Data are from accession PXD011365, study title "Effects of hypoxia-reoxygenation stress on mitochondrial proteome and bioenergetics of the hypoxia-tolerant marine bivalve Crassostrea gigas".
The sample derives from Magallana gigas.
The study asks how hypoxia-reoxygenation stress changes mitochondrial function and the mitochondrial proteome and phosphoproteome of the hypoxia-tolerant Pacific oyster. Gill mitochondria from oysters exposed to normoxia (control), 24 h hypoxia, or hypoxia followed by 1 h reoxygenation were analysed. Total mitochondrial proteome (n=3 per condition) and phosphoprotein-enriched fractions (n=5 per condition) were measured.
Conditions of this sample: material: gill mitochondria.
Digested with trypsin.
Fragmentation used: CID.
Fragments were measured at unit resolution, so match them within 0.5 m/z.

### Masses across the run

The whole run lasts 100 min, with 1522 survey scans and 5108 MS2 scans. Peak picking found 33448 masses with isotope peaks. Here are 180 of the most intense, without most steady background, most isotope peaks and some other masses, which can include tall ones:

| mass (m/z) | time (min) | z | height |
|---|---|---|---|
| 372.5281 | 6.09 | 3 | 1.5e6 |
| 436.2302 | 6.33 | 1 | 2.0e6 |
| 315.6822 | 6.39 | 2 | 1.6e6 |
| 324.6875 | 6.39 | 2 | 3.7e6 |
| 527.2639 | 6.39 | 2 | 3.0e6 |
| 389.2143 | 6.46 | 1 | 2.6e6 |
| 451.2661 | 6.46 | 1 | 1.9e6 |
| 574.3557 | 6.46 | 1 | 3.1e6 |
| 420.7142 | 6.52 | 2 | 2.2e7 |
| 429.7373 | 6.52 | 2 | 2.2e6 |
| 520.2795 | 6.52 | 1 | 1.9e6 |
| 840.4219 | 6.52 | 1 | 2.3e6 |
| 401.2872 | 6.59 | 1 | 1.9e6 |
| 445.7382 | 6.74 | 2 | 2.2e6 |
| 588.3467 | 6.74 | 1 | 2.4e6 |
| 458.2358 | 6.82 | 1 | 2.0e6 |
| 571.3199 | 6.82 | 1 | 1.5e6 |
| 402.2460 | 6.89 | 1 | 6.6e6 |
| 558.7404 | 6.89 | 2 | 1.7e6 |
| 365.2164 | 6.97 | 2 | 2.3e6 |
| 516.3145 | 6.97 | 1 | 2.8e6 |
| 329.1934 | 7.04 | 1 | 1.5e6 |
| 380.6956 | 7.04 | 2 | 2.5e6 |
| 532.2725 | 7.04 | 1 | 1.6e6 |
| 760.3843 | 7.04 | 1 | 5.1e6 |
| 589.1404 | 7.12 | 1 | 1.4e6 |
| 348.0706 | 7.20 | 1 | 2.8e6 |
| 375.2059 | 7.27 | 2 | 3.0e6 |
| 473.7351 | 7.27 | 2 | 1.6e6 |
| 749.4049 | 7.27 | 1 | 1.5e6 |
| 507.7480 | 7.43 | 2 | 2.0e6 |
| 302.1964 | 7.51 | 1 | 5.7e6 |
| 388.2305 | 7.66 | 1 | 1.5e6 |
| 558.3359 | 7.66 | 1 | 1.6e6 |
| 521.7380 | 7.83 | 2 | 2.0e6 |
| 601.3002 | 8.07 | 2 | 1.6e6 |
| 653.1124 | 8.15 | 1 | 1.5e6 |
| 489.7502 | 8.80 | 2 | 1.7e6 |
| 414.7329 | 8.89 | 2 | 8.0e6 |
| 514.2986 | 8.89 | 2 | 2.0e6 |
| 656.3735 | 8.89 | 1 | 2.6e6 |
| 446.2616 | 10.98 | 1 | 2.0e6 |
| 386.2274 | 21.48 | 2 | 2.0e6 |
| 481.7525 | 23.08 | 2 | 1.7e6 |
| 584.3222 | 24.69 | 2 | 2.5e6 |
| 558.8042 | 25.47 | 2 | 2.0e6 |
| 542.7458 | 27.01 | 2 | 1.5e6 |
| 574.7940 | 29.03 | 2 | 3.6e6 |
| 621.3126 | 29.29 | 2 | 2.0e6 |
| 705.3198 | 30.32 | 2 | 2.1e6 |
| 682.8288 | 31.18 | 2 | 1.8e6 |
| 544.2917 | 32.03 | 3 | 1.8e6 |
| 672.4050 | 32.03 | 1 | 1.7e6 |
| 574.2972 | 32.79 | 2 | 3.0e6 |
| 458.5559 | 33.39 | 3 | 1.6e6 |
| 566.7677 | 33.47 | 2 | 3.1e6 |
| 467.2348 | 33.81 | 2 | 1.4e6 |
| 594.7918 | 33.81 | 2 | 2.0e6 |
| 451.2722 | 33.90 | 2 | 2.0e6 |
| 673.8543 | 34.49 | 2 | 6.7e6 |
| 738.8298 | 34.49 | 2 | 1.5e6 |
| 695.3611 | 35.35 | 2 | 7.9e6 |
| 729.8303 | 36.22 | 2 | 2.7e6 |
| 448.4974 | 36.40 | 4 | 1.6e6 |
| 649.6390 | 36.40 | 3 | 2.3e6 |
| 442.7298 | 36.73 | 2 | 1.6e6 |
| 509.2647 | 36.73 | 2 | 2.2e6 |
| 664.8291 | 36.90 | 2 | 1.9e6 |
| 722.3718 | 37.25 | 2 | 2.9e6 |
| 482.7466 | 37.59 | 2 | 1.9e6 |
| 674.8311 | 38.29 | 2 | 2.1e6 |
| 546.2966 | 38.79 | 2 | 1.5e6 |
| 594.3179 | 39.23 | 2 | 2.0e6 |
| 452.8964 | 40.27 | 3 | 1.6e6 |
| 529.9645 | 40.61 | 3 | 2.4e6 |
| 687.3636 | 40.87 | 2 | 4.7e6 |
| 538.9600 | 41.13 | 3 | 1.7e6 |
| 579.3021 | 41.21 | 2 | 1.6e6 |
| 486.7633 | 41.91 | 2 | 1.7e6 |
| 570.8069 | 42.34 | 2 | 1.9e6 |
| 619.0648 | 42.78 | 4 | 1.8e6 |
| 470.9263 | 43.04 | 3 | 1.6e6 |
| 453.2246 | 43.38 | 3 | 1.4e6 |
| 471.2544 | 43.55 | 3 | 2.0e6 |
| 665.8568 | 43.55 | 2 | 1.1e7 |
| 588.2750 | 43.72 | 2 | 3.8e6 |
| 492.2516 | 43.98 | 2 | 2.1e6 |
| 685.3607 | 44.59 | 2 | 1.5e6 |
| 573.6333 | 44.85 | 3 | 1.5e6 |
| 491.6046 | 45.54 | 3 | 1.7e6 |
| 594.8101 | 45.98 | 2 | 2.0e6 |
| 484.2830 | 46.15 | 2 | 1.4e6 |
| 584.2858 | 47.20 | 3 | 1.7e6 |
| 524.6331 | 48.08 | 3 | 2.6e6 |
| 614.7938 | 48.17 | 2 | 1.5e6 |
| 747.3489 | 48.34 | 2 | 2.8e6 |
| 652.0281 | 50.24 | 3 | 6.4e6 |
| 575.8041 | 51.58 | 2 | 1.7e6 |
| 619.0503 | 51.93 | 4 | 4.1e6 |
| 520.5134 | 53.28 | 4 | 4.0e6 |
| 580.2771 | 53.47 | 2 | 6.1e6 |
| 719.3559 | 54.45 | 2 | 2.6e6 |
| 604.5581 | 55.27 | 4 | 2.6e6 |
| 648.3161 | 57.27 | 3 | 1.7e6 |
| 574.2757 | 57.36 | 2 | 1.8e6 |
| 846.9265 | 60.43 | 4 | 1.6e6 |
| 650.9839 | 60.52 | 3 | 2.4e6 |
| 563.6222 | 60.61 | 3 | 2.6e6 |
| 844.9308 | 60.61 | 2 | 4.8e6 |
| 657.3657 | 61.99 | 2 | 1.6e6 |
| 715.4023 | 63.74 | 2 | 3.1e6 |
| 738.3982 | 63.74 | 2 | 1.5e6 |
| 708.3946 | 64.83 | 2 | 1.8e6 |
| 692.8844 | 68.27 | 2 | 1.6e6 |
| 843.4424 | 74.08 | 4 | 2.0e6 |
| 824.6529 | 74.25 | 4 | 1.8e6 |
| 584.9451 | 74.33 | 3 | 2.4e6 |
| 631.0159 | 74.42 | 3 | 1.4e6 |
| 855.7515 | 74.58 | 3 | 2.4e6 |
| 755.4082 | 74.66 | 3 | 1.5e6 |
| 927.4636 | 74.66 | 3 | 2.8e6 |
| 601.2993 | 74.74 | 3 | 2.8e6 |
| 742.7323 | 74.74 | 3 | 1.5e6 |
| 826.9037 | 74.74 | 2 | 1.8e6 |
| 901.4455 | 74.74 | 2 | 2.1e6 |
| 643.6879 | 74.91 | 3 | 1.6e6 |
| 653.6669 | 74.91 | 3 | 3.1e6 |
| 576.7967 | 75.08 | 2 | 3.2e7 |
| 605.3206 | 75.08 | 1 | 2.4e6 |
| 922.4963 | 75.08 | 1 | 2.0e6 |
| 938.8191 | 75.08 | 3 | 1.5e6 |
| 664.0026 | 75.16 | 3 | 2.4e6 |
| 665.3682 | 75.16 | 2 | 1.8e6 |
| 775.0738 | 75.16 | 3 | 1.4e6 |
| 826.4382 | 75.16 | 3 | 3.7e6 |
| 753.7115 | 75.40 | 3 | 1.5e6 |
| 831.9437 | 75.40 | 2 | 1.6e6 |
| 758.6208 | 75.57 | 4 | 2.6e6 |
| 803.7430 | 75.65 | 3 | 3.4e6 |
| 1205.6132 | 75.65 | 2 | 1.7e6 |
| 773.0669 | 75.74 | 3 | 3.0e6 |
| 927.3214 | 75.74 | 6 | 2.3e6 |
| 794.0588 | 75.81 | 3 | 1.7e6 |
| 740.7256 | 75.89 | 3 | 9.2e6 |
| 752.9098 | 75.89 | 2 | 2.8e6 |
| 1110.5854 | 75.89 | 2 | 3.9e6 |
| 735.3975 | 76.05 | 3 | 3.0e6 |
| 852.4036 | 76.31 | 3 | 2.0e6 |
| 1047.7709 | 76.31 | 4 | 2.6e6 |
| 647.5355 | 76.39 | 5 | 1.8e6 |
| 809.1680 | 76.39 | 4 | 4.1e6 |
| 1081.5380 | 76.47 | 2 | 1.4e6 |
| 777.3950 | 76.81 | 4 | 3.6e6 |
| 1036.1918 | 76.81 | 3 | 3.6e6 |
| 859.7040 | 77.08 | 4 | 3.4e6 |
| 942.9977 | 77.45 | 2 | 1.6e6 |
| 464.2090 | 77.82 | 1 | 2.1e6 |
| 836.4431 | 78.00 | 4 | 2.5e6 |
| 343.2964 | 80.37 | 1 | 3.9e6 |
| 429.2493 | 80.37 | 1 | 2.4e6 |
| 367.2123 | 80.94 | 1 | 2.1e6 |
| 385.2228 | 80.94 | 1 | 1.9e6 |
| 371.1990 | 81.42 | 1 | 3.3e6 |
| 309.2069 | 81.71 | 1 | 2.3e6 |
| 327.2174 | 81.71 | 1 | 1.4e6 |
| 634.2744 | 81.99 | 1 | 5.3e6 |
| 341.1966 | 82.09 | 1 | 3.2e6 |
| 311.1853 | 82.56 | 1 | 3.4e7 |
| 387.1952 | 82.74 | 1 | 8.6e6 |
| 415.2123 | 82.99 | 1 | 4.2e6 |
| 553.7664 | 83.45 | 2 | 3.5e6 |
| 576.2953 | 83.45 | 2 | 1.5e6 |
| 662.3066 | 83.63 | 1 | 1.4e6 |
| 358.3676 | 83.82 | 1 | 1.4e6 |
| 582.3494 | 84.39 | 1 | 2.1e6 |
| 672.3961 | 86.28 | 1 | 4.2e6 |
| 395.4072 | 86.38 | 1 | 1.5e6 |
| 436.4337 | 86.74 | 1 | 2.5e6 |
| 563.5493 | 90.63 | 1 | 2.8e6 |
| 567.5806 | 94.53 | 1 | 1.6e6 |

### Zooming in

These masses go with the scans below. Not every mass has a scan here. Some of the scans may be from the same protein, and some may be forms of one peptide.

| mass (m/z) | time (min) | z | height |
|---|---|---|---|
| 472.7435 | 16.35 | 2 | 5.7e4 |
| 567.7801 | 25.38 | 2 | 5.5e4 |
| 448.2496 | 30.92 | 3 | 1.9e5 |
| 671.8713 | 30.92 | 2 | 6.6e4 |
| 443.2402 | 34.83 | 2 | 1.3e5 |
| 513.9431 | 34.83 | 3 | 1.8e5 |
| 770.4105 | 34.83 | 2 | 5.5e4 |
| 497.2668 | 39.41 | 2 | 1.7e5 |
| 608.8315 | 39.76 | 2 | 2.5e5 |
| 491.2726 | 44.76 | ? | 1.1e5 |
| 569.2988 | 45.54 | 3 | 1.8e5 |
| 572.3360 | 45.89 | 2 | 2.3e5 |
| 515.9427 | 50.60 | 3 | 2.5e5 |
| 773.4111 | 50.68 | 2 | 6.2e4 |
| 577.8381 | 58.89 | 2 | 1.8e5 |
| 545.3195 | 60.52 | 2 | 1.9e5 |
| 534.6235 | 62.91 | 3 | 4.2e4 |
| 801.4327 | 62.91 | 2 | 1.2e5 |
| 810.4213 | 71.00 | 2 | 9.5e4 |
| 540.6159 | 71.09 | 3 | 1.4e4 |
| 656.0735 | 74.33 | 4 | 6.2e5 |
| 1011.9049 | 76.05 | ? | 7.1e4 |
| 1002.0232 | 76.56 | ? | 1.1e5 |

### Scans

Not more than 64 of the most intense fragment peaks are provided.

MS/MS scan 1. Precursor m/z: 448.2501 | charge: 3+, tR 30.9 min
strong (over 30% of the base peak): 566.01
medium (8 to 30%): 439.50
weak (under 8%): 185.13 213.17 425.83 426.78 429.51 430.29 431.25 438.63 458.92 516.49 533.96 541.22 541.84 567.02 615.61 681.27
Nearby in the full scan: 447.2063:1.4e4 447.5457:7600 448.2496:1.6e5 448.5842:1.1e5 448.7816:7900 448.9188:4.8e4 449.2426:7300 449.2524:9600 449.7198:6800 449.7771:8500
What each peak is:
| m/z | ion |
|---|---|
| 566.01 | y10++ |
| 516.49 | y9++ |
| 213.17 | b2 |
| 615.61 | y11++ |
| 185.13 | a2 |
Best match: LVVDQEAADKVR, 0.90
Source protein: Dynein heavy chain 6, axonemal (CGI_10020015, K1QKN4, Magallana gigas)

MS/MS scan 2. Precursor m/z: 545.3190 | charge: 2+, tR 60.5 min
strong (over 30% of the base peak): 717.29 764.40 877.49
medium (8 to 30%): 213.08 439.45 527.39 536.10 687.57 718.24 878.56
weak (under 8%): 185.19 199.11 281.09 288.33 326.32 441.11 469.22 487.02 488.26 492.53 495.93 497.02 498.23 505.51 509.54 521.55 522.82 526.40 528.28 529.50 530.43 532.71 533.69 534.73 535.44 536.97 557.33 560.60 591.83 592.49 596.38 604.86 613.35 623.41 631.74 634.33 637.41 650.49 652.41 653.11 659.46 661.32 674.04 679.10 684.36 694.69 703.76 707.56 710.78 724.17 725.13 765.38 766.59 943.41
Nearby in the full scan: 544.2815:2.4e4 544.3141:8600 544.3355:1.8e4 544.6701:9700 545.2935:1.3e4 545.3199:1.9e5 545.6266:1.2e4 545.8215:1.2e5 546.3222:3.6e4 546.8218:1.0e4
What each peak is:
| m/z | ion |
|---|---|
| 877.49 | y8 |
| 764.40 | y7 |
| 439.45 | y8++ |
| 536.10 | prec-H2O++ |
| 213.08 | b2 |
| 878.56 | y8 iso1 |
| 185.19 | a2 |
| 943.41 | b9 |
| 765.38 | y7 iso1 |
| 326.32 | b3 |
| 592.49 | y5 |
Best match: VLLGDANFLK, 0.99
Source protein: Dynein heavy chain 6, axonemal (CGI_10020015, K1QKN4, Magallana gigas)

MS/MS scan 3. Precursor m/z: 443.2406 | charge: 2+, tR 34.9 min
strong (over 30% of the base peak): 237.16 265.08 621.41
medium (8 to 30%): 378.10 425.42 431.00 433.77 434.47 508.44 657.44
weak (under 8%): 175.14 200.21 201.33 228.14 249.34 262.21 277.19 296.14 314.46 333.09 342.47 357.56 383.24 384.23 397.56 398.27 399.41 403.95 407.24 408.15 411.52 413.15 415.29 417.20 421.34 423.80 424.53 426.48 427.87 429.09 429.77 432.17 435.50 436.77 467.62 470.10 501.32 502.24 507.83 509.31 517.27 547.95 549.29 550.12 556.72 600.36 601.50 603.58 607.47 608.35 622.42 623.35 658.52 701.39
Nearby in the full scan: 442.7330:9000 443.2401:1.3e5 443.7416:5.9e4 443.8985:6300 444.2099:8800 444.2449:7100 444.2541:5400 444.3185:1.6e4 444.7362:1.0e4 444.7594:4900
What each peak is: nothing assigned
Best match: not identified

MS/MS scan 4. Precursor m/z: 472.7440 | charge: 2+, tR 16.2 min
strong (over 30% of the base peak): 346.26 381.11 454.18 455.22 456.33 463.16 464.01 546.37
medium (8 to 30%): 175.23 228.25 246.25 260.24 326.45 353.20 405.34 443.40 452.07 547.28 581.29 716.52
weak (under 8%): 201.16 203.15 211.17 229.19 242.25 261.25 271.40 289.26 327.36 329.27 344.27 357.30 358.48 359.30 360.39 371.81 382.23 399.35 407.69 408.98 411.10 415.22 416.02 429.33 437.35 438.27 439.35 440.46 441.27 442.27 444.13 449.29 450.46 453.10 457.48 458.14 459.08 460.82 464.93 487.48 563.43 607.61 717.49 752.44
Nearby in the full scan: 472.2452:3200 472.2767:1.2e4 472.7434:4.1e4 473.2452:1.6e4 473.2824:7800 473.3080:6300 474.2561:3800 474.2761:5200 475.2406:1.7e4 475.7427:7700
What each peak is:
| m/z | ion |
|---|---|
| 546.37 | y5 |
| 464.01 | prec-H2O++ |
| 346.26 | y3 |
| 716.52 | y7 |
| 175.23 | y1 |
| 547.28 | y5 iso1 |
| 581.29 | b6-H2O |
| 399.35 | b4 |
| 211.17 | b2-H2O |
| 289.26 | y2 |
| 201.16 | a2 |
| 329.27 | y3-NH3 |
| 717.49 | y7 iso1 |
| 752.44 | b8-H2O |
Best match: EVGIAEGNR, 0.99
Source protein: Dynein heavy chain 6, axonemal (CGI_10020015, K1QKN4, Magallana gigas)

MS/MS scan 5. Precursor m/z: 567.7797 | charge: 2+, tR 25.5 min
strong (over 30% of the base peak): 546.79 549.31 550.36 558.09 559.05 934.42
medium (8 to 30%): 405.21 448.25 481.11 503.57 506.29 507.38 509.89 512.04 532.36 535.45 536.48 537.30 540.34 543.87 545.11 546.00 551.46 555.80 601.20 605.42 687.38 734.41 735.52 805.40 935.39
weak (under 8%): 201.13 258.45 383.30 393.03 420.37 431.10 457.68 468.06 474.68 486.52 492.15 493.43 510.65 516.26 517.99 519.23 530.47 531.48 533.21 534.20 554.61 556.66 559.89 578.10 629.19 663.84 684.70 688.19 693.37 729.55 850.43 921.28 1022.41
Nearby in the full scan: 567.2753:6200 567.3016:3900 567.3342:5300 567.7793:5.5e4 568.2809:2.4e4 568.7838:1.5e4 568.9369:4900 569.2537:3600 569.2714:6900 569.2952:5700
What each peak is:
| m/z | ion |
|---|---|
| 559.05 | prec-H2O++ |
| 934.42 | y8 |
| 805.40 | y7 |
| 506.29 | y4 |
| 605.42 | y5 |
| 734.41 | y6 |
| 935.39 | y8 iso1 |
| 735.52 | y6 iso1 |
| 405.21 | y3 |
| 507.38 | y4 iso1 |
| 201.13 | b2 |
| 383.30 | b4-H2O |
Best match: LSEAEVTEEK, 0.99
Source protein: Dynein heavy chain 6, axonemal (CGI_10020015, K1QKN4, Magallana gigas)

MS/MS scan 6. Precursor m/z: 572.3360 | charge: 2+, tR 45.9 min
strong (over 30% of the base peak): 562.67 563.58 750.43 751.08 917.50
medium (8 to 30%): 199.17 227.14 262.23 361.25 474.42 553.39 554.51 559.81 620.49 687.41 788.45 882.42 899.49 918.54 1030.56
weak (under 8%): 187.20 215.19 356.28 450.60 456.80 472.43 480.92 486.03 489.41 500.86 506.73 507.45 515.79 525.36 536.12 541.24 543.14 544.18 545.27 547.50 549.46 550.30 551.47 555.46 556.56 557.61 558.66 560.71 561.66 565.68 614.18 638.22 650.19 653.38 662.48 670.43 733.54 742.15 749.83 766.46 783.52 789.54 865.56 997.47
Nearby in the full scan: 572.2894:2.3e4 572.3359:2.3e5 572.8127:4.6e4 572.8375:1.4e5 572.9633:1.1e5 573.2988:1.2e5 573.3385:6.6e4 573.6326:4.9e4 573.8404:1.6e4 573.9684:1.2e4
What each peak is:
| m/z | ion |
|---|---|
| 917.50 | y8 |
| 563.58 | prec-H2O++ |
| 788.45 | y7 |
| 918.54 | y8 iso1 |
| 227.14 | b2 |
| 361.25 | y3 |
| 474.42 | y4 |
| 199.17 | a2 |
| 262.23 | y2 |
| 687.41 | y6 |
| 882.42 | b8 |
| 553.39 | b5-H2O |
| 1030.56 | y9 |
| 899.49 | y8-H2O |
| 766.46 | b7-NH3 |
| 515.79 | y9++ |
| 783.52 | b7 |
| 789.54 | y7 iso1 |
| 865.56 | b8-NH3 |
| 356.28 | b3 |
| 653.38 | b6-NH3 |
| 997.47 | b9 |
Best match: ILETNVLVDK, 0.99
Source protein: Dynein heavy chain 6, axonemal (CGI_10020015, K1QKN4, Magallana gigas)

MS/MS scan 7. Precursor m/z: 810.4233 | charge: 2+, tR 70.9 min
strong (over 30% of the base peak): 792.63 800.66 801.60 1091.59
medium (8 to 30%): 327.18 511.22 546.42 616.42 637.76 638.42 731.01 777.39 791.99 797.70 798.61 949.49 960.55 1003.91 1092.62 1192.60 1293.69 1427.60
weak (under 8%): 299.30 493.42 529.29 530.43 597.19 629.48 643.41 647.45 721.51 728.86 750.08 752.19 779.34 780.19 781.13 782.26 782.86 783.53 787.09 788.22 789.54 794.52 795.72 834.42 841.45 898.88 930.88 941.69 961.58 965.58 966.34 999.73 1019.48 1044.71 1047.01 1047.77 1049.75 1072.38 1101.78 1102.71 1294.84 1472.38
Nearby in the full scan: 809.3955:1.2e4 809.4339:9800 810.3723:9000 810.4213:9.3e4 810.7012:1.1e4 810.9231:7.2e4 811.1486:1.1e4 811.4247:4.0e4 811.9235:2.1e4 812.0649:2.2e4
What each peak is:
| m/z | ion |
|---|---|
| 1091.59 | y9 |
| 801.60 | prec-H2O++ |
| 1293.69 | y11 |
| 1192.60 | y10 |
| 511.22 | b4-H2O |
| 638.42 | y11-H2O++ |
| 1092.62 | y9 iso1 |
| 546.42 | y9++ |
| 327.18 | b2 |
| 949.49 | a8 |
| 1427.60 | b12-H2O |
| 299.30 | a2 |
| 789.54 | y6-NH3 |
| 647.45 | y11++ |
| 530.43 | y4 |
| 643.41 | y5 |
| 1072.38 | b9-H2O |
| 1294.84 | y11 iso1 |
| 529.29 | b4 |
| 728.86 | y12++ |
Best match: YYTTPTSYLELIR, 0.99
Source protein: Dynein heavy chain 6, axonemal (CGI_10020015, K1QKN4, Magallana gigas)

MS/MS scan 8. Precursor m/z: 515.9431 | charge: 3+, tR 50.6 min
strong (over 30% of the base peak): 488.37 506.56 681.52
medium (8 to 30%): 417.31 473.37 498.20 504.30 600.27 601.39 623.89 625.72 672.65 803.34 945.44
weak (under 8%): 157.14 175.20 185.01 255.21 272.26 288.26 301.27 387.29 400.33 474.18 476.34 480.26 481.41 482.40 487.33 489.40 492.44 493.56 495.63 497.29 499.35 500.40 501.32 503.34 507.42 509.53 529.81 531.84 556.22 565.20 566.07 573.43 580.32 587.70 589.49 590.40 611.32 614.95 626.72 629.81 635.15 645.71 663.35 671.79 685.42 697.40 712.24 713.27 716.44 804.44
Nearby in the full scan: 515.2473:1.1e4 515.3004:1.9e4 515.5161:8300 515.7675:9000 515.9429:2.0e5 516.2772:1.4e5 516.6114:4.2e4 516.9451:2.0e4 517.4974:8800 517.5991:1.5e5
What each peak is:
| m/z | ion |
|---|---|
| 681.52 | y12++ |
| 488.37 | y4 |
| 672.65 | y12-H2O++ |
| 417.31 | y3 |
| 623.89 | y11++ |
| 473.37 | b9++ |
| 945.44 | b9 |
| 803.34 | y7 |
| 288.26 | y2 |
| 580.32 | y10++ |
| 500.40 | b5 |
| 489.40 | y4 iso1 |
| 175.20 | y1 |
| 272.26 | a3 |
| 804.44 | y7 iso1 |
| 387.29 | b4 |
| 716.44 | y6 |
Best match: ALDSLDKSDIAELR, 0.99
Source protein: Dynein heavy chain 6, axonemal (CGI_10020015, K1QKN4, Magallana gigas)

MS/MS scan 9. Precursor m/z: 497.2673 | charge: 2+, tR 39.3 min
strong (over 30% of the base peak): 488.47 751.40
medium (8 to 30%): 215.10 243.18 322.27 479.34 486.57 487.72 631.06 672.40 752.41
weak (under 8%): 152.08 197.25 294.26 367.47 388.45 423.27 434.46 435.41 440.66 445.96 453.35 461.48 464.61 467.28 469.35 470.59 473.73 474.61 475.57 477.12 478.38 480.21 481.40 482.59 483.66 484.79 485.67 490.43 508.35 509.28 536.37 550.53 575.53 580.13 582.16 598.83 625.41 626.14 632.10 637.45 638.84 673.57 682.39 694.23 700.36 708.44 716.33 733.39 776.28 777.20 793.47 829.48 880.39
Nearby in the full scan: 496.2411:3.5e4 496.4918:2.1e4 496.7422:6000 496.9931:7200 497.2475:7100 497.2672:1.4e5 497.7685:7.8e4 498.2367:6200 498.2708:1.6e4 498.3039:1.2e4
What each peak is:
| m/z | ion |
|---|---|
| 751.40 | y7 |
| 488.47 | prec-H2O++ |
| 243.18 | b2 |
| 215.10 | a2 |
| 752.41 | y7 iso1 |
| 672.40 | a7 |
| 880.39 | y8 |
| 294.26 | y2 |
| 733.39 | y7-H2O |
| 423.27 | y3 |
| 682.39 | b7-H2O |
| 536.37 | y4 |
| 700.36 | b7 |
| 637.45 | y5 |
Best match: LEGGTIEFK, 0.99
Source protein: Plasminogen (A0A8W8I5I6, Magallana gigas)

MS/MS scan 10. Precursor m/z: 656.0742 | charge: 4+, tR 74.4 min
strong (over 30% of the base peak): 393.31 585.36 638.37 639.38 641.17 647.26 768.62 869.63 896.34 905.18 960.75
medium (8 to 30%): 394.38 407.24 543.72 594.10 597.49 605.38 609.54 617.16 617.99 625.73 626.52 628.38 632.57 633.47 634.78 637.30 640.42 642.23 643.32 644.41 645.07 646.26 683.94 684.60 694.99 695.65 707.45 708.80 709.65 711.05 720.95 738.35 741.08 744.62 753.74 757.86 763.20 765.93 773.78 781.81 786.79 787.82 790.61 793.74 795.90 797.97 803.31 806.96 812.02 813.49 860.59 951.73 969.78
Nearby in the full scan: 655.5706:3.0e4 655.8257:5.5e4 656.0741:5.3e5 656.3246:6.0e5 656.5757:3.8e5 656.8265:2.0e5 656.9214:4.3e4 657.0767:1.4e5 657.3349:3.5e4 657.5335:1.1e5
What each peak is:
| m/z | ion |
|---|---|
| 905.18 | y16++ |
| 768.62 | y13++ |
| 869.63 | y15++ |
| 585.36 | b5 |
| 969.78 | y17++ |
| 407.24 | y3 or b7++ |
| 644.41 | y11++ |
| 813.49 | b7 |
| 812.02 | y14++ |
Best match: HFGENVEADSFTTHPIIFGDFIK, 0.99
Source protein: Dynein heavy chain 6, axonemal (CGI_10020015, K1QKN4, Magallana gigas)

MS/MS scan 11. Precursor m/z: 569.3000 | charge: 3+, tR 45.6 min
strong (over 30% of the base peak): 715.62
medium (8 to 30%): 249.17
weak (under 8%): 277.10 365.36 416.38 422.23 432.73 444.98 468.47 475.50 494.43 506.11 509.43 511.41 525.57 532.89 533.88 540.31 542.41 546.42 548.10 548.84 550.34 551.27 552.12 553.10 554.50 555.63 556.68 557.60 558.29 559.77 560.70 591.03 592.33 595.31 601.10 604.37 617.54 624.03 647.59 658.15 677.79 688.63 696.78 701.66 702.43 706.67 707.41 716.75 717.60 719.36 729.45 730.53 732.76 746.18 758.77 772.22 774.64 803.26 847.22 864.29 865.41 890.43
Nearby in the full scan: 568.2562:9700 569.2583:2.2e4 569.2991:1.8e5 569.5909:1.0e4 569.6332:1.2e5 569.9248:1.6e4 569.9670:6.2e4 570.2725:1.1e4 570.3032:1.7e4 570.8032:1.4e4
What each peak is:
| m/z | ion |
|---|---|
| 715.62 | y12++ |
| 249.17 | a2 |
| 601.10 | y10++ |
| 729.45 | y6 |
| 277.10 | b2 |
| 365.36 | y6++ |
Best match: YIDNPNFIPEKVEK, 0.99
Source protein: Dynein heavy chain 6, axonemal (CGI_10020015, K1QKN4, Magallana gigas)

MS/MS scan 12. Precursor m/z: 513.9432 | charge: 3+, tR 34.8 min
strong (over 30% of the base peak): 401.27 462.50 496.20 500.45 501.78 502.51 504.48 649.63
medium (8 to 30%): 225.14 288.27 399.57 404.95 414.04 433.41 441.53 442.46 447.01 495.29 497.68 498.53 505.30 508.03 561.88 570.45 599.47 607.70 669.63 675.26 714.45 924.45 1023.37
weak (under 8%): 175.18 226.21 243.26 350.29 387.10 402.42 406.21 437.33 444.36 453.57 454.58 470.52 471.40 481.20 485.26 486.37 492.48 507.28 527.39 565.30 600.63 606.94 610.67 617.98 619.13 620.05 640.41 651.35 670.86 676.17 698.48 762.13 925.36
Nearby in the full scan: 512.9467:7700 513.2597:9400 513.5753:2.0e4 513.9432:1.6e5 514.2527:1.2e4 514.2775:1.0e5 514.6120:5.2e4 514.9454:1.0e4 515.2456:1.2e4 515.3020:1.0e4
What each peak is:
| m/z | ion |
|---|---|
| 649.63 | y11++ |
| 500.45 | y4 |
| 401.27 | y3 |
| 462.50 | b8-H2O++ |
| 599.47 | y5 |
| 924.45 | b8-NH3 |
| 433.41 | y11+++ |
| 714.45 | y6 |
| 414.04 | b7++ or y7-NH3++ |
| 570.45 | b10++ |
| 225.14 | b2-H2O |
| 288.27 | y2 |
| 404.95 | b7-H2O++ |
| 508.03 | prec-H2O+++ |
| 565.30 | b5-H2O |
| 175.18 | y1 |
| 600.63 | y5 iso1 |
| 402.42 | y3 iso1 |
| 925.36 | b8-NH3 iso1 |
| 243.26 | b2 |
| 640.41 | y11-H2O++ |
Best match: QNPDKNEDVVLIR, 0.99
Source protein: Dynein heavy chain 6, axonemal (CGI_10020015, K1QKN4, Magallana gigas)

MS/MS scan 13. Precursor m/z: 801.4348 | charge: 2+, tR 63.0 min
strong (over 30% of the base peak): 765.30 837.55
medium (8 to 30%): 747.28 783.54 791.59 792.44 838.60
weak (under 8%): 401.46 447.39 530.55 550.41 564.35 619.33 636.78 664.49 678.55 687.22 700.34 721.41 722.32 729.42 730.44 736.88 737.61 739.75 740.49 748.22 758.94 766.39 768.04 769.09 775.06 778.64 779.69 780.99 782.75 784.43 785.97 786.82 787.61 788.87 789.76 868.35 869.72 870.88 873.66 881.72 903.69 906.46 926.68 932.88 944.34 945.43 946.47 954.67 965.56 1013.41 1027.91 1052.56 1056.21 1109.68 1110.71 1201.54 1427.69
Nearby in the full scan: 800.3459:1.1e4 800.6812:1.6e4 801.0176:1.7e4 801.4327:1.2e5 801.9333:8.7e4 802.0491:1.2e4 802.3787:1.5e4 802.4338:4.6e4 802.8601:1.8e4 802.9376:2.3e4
What each peak is:
| m/z | ion |
|---|---|
| 837.55 | y7 |
| 765.30 | b7 |
| 747.28 | b7-H2O |
| 838.60 | y7 iso1 |
| 965.56 | y8 |
| 766.39 | b7 iso1 |
| 1109.68 | y10 |
| 748.22 | b7-H2O iso1 |
| 1052.56 | y9 |
| 740.49 | y6 |
| 1427.69 | b13 |
| 1201.54 | b11 |
| 619.33 | b6-H2O |
| 1110.71 | y10 iso1 |
Best match: LDTYGSQPPIELLR, 0.99
Source protein: Dynein heavy chain 6, axonemal (CGI_10020015, K1QKN4, Magallana gigas)

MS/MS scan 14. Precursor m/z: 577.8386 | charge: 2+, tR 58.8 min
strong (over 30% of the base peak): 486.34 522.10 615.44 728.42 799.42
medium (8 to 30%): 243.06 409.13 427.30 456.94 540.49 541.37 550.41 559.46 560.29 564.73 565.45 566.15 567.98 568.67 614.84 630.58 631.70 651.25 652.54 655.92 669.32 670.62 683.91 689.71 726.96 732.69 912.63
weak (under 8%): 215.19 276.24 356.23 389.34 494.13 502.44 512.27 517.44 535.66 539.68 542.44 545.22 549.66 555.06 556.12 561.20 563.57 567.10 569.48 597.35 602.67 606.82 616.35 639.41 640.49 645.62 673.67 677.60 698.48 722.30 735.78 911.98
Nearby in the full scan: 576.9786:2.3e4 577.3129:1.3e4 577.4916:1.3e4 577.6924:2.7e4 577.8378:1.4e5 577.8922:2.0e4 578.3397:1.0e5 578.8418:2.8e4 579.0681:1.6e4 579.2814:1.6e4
What each peak is:
| m/z | ion |
|---|---|
| 615.44 | y5 |
| 799.42 | y7 |
| 728.42 | y6 |
| 486.34 | y4 |
| 409.13 | b4-H2O |
| 568.67 | prec-H2O++ |
| 651.25 | b6-H2O |
| 540.49 | b5 |
| 912.63 | y8 |
| 669.32 | b6 |
| 243.06 | b2 |
| 456.94 | y8++ |
| 427.30 | b4 |
| 356.23 | b3 |
| 616.35 | y5 iso1 |
| 597.35 | y5-H2O |
| 215.19 | a2 |
| 389.34 | y3 |
Best match: ELIALEPELK, 0.99
Source protein: Dynein heavy chain 6, axonemal (CGI_10020015, K1QKN4, Magallana gigas)

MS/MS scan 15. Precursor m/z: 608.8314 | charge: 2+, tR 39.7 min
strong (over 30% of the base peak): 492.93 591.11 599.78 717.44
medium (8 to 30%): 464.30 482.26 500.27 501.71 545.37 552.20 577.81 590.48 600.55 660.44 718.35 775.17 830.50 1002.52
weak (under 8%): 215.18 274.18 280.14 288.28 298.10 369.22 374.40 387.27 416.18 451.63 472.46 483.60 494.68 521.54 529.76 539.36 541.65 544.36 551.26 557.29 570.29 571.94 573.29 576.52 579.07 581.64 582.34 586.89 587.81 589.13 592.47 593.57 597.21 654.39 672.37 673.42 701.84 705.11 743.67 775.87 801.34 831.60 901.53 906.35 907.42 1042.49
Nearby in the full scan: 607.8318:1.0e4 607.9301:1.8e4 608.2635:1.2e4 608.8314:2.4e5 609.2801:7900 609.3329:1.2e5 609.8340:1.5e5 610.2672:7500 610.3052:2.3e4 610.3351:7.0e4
What each peak is:
| m/z | ion |
|---|---|
| 717.44 | y6 |
| 599.78 | prec-H2O++ |
| 492.93 | y9-H2O++ |
| 500.27 | b5 |
| 830.50 | y7 |
| 660.44 | y5 |
| 501.71 | y9++ |
| 482.26 | b5-H2O |
| 1002.52 | y9 |
| 545.37 | y4 |
| 718.35 | y6 iso1 |
| 552.20 | y10++ |
| 369.22 | b4-H2O |
| 387.27 | b4 |
| 539.36 | b6-H2O |
| 672.37 | b7 |
| 831.60 | y7 iso1 |
| 557.29 | b6 |
| 654.39 | b7-H2O |
| 215.18 | b2 |
Best match: LTTALGDEQIR, 0.99
Source protein: Dynein heavy chain 6, axonemal (CGI_10020015, K1QKN4, Magallana gigas)

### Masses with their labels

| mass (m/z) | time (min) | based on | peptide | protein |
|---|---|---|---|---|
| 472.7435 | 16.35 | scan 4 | EVGIAEGNR | Dynein heavy chain 6, axonemal (K1QKN4) |
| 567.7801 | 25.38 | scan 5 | LSEAEVTEEK | Dynein heavy chain 6, axonemal (K1QKN4) |
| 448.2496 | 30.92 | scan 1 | LVVDQEAADKVR | Dynein heavy chain 6, axonemal (K1QKN4) |
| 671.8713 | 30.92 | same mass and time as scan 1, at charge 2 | LVVDQEAADKVR | Dynein heavy chain 6, axonemal (K1QKN4) |
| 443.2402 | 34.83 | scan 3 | no label | - |
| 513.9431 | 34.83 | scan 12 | QNPDKNEDVVLIR | Dynein heavy chain 6, axonemal (K1QKN4) |
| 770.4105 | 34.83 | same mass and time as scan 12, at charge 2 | QNPDKNEDVVLIR | Dynein heavy chain 6, axonemal (K1QKN4) |
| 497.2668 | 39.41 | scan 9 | LEGGTIEFK | Plasminogen (A0A8W8I5I6) |
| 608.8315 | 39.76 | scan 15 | LTTALGDEQIR | Dynein heavy chain 6, axonemal (K1QKN4) |
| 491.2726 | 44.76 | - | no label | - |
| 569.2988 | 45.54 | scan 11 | YIDNPNFIPEKVEK | Dynein heavy chain 6, axonemal (K1QKN4) |
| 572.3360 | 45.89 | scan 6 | ILETNVLVDK | Dynein heavy chain 6, axonemal (K1QKN4) |
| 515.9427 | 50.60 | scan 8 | ALDSLDKSDIAELR | Dynein heavy chain 6, axonemal (K1QKN4) |
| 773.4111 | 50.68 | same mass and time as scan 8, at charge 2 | ALDSLDKSDIAELR | Dynein heavy chain 6, axonemal (K1QKN4) |
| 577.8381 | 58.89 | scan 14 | ELIALEPELK | Dynein heavy chain 6, axonemal (K1QKN4) |
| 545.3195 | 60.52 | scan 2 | VLLGDANFLK | Dynein heavy chain 6, axonemal (K1QKN4) |
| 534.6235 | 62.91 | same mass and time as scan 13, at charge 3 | LDTYGSQPPIELLR | Dynein heavy chain 6, axonemal (K1QKN4) |
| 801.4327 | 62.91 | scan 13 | LDTYGSQPPIELLR | Dynein heavy chain 6, axonemal (K1QKN4) |
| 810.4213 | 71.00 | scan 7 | YYTTPTSYLELIR | Dynein heavy chain 6, axonemal (K1QKN4) |
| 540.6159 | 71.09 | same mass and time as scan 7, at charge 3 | YYTTPTSYLELIR | Dynein heavy chain 6, axonemal (K1QKN4) |
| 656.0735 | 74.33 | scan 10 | HFGENVEADSFTTHPIIFGDFIK | Dynein heavy chain 6, axonemal (K1QKN4) |
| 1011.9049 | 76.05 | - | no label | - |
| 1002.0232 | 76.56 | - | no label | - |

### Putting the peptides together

- Scans 1, 2, 4, 5, 6, 7, 8, 10, 11, 12, 13, 14 and 15: 13 peptides of Dynein heavy chain 6, axonemal (CGI_10020015, K1QKN4, Magallana gigas). These scans cover residues 1638-1650, 2147-2160, 2333-2355, 2505-2513, 2616-2628, 2655-2664, 2668-2677, 2690-2701, 2742-2755, 2786-2795, 2816-2829, 2923-2933 and 3230-3239 of its 4552 residues.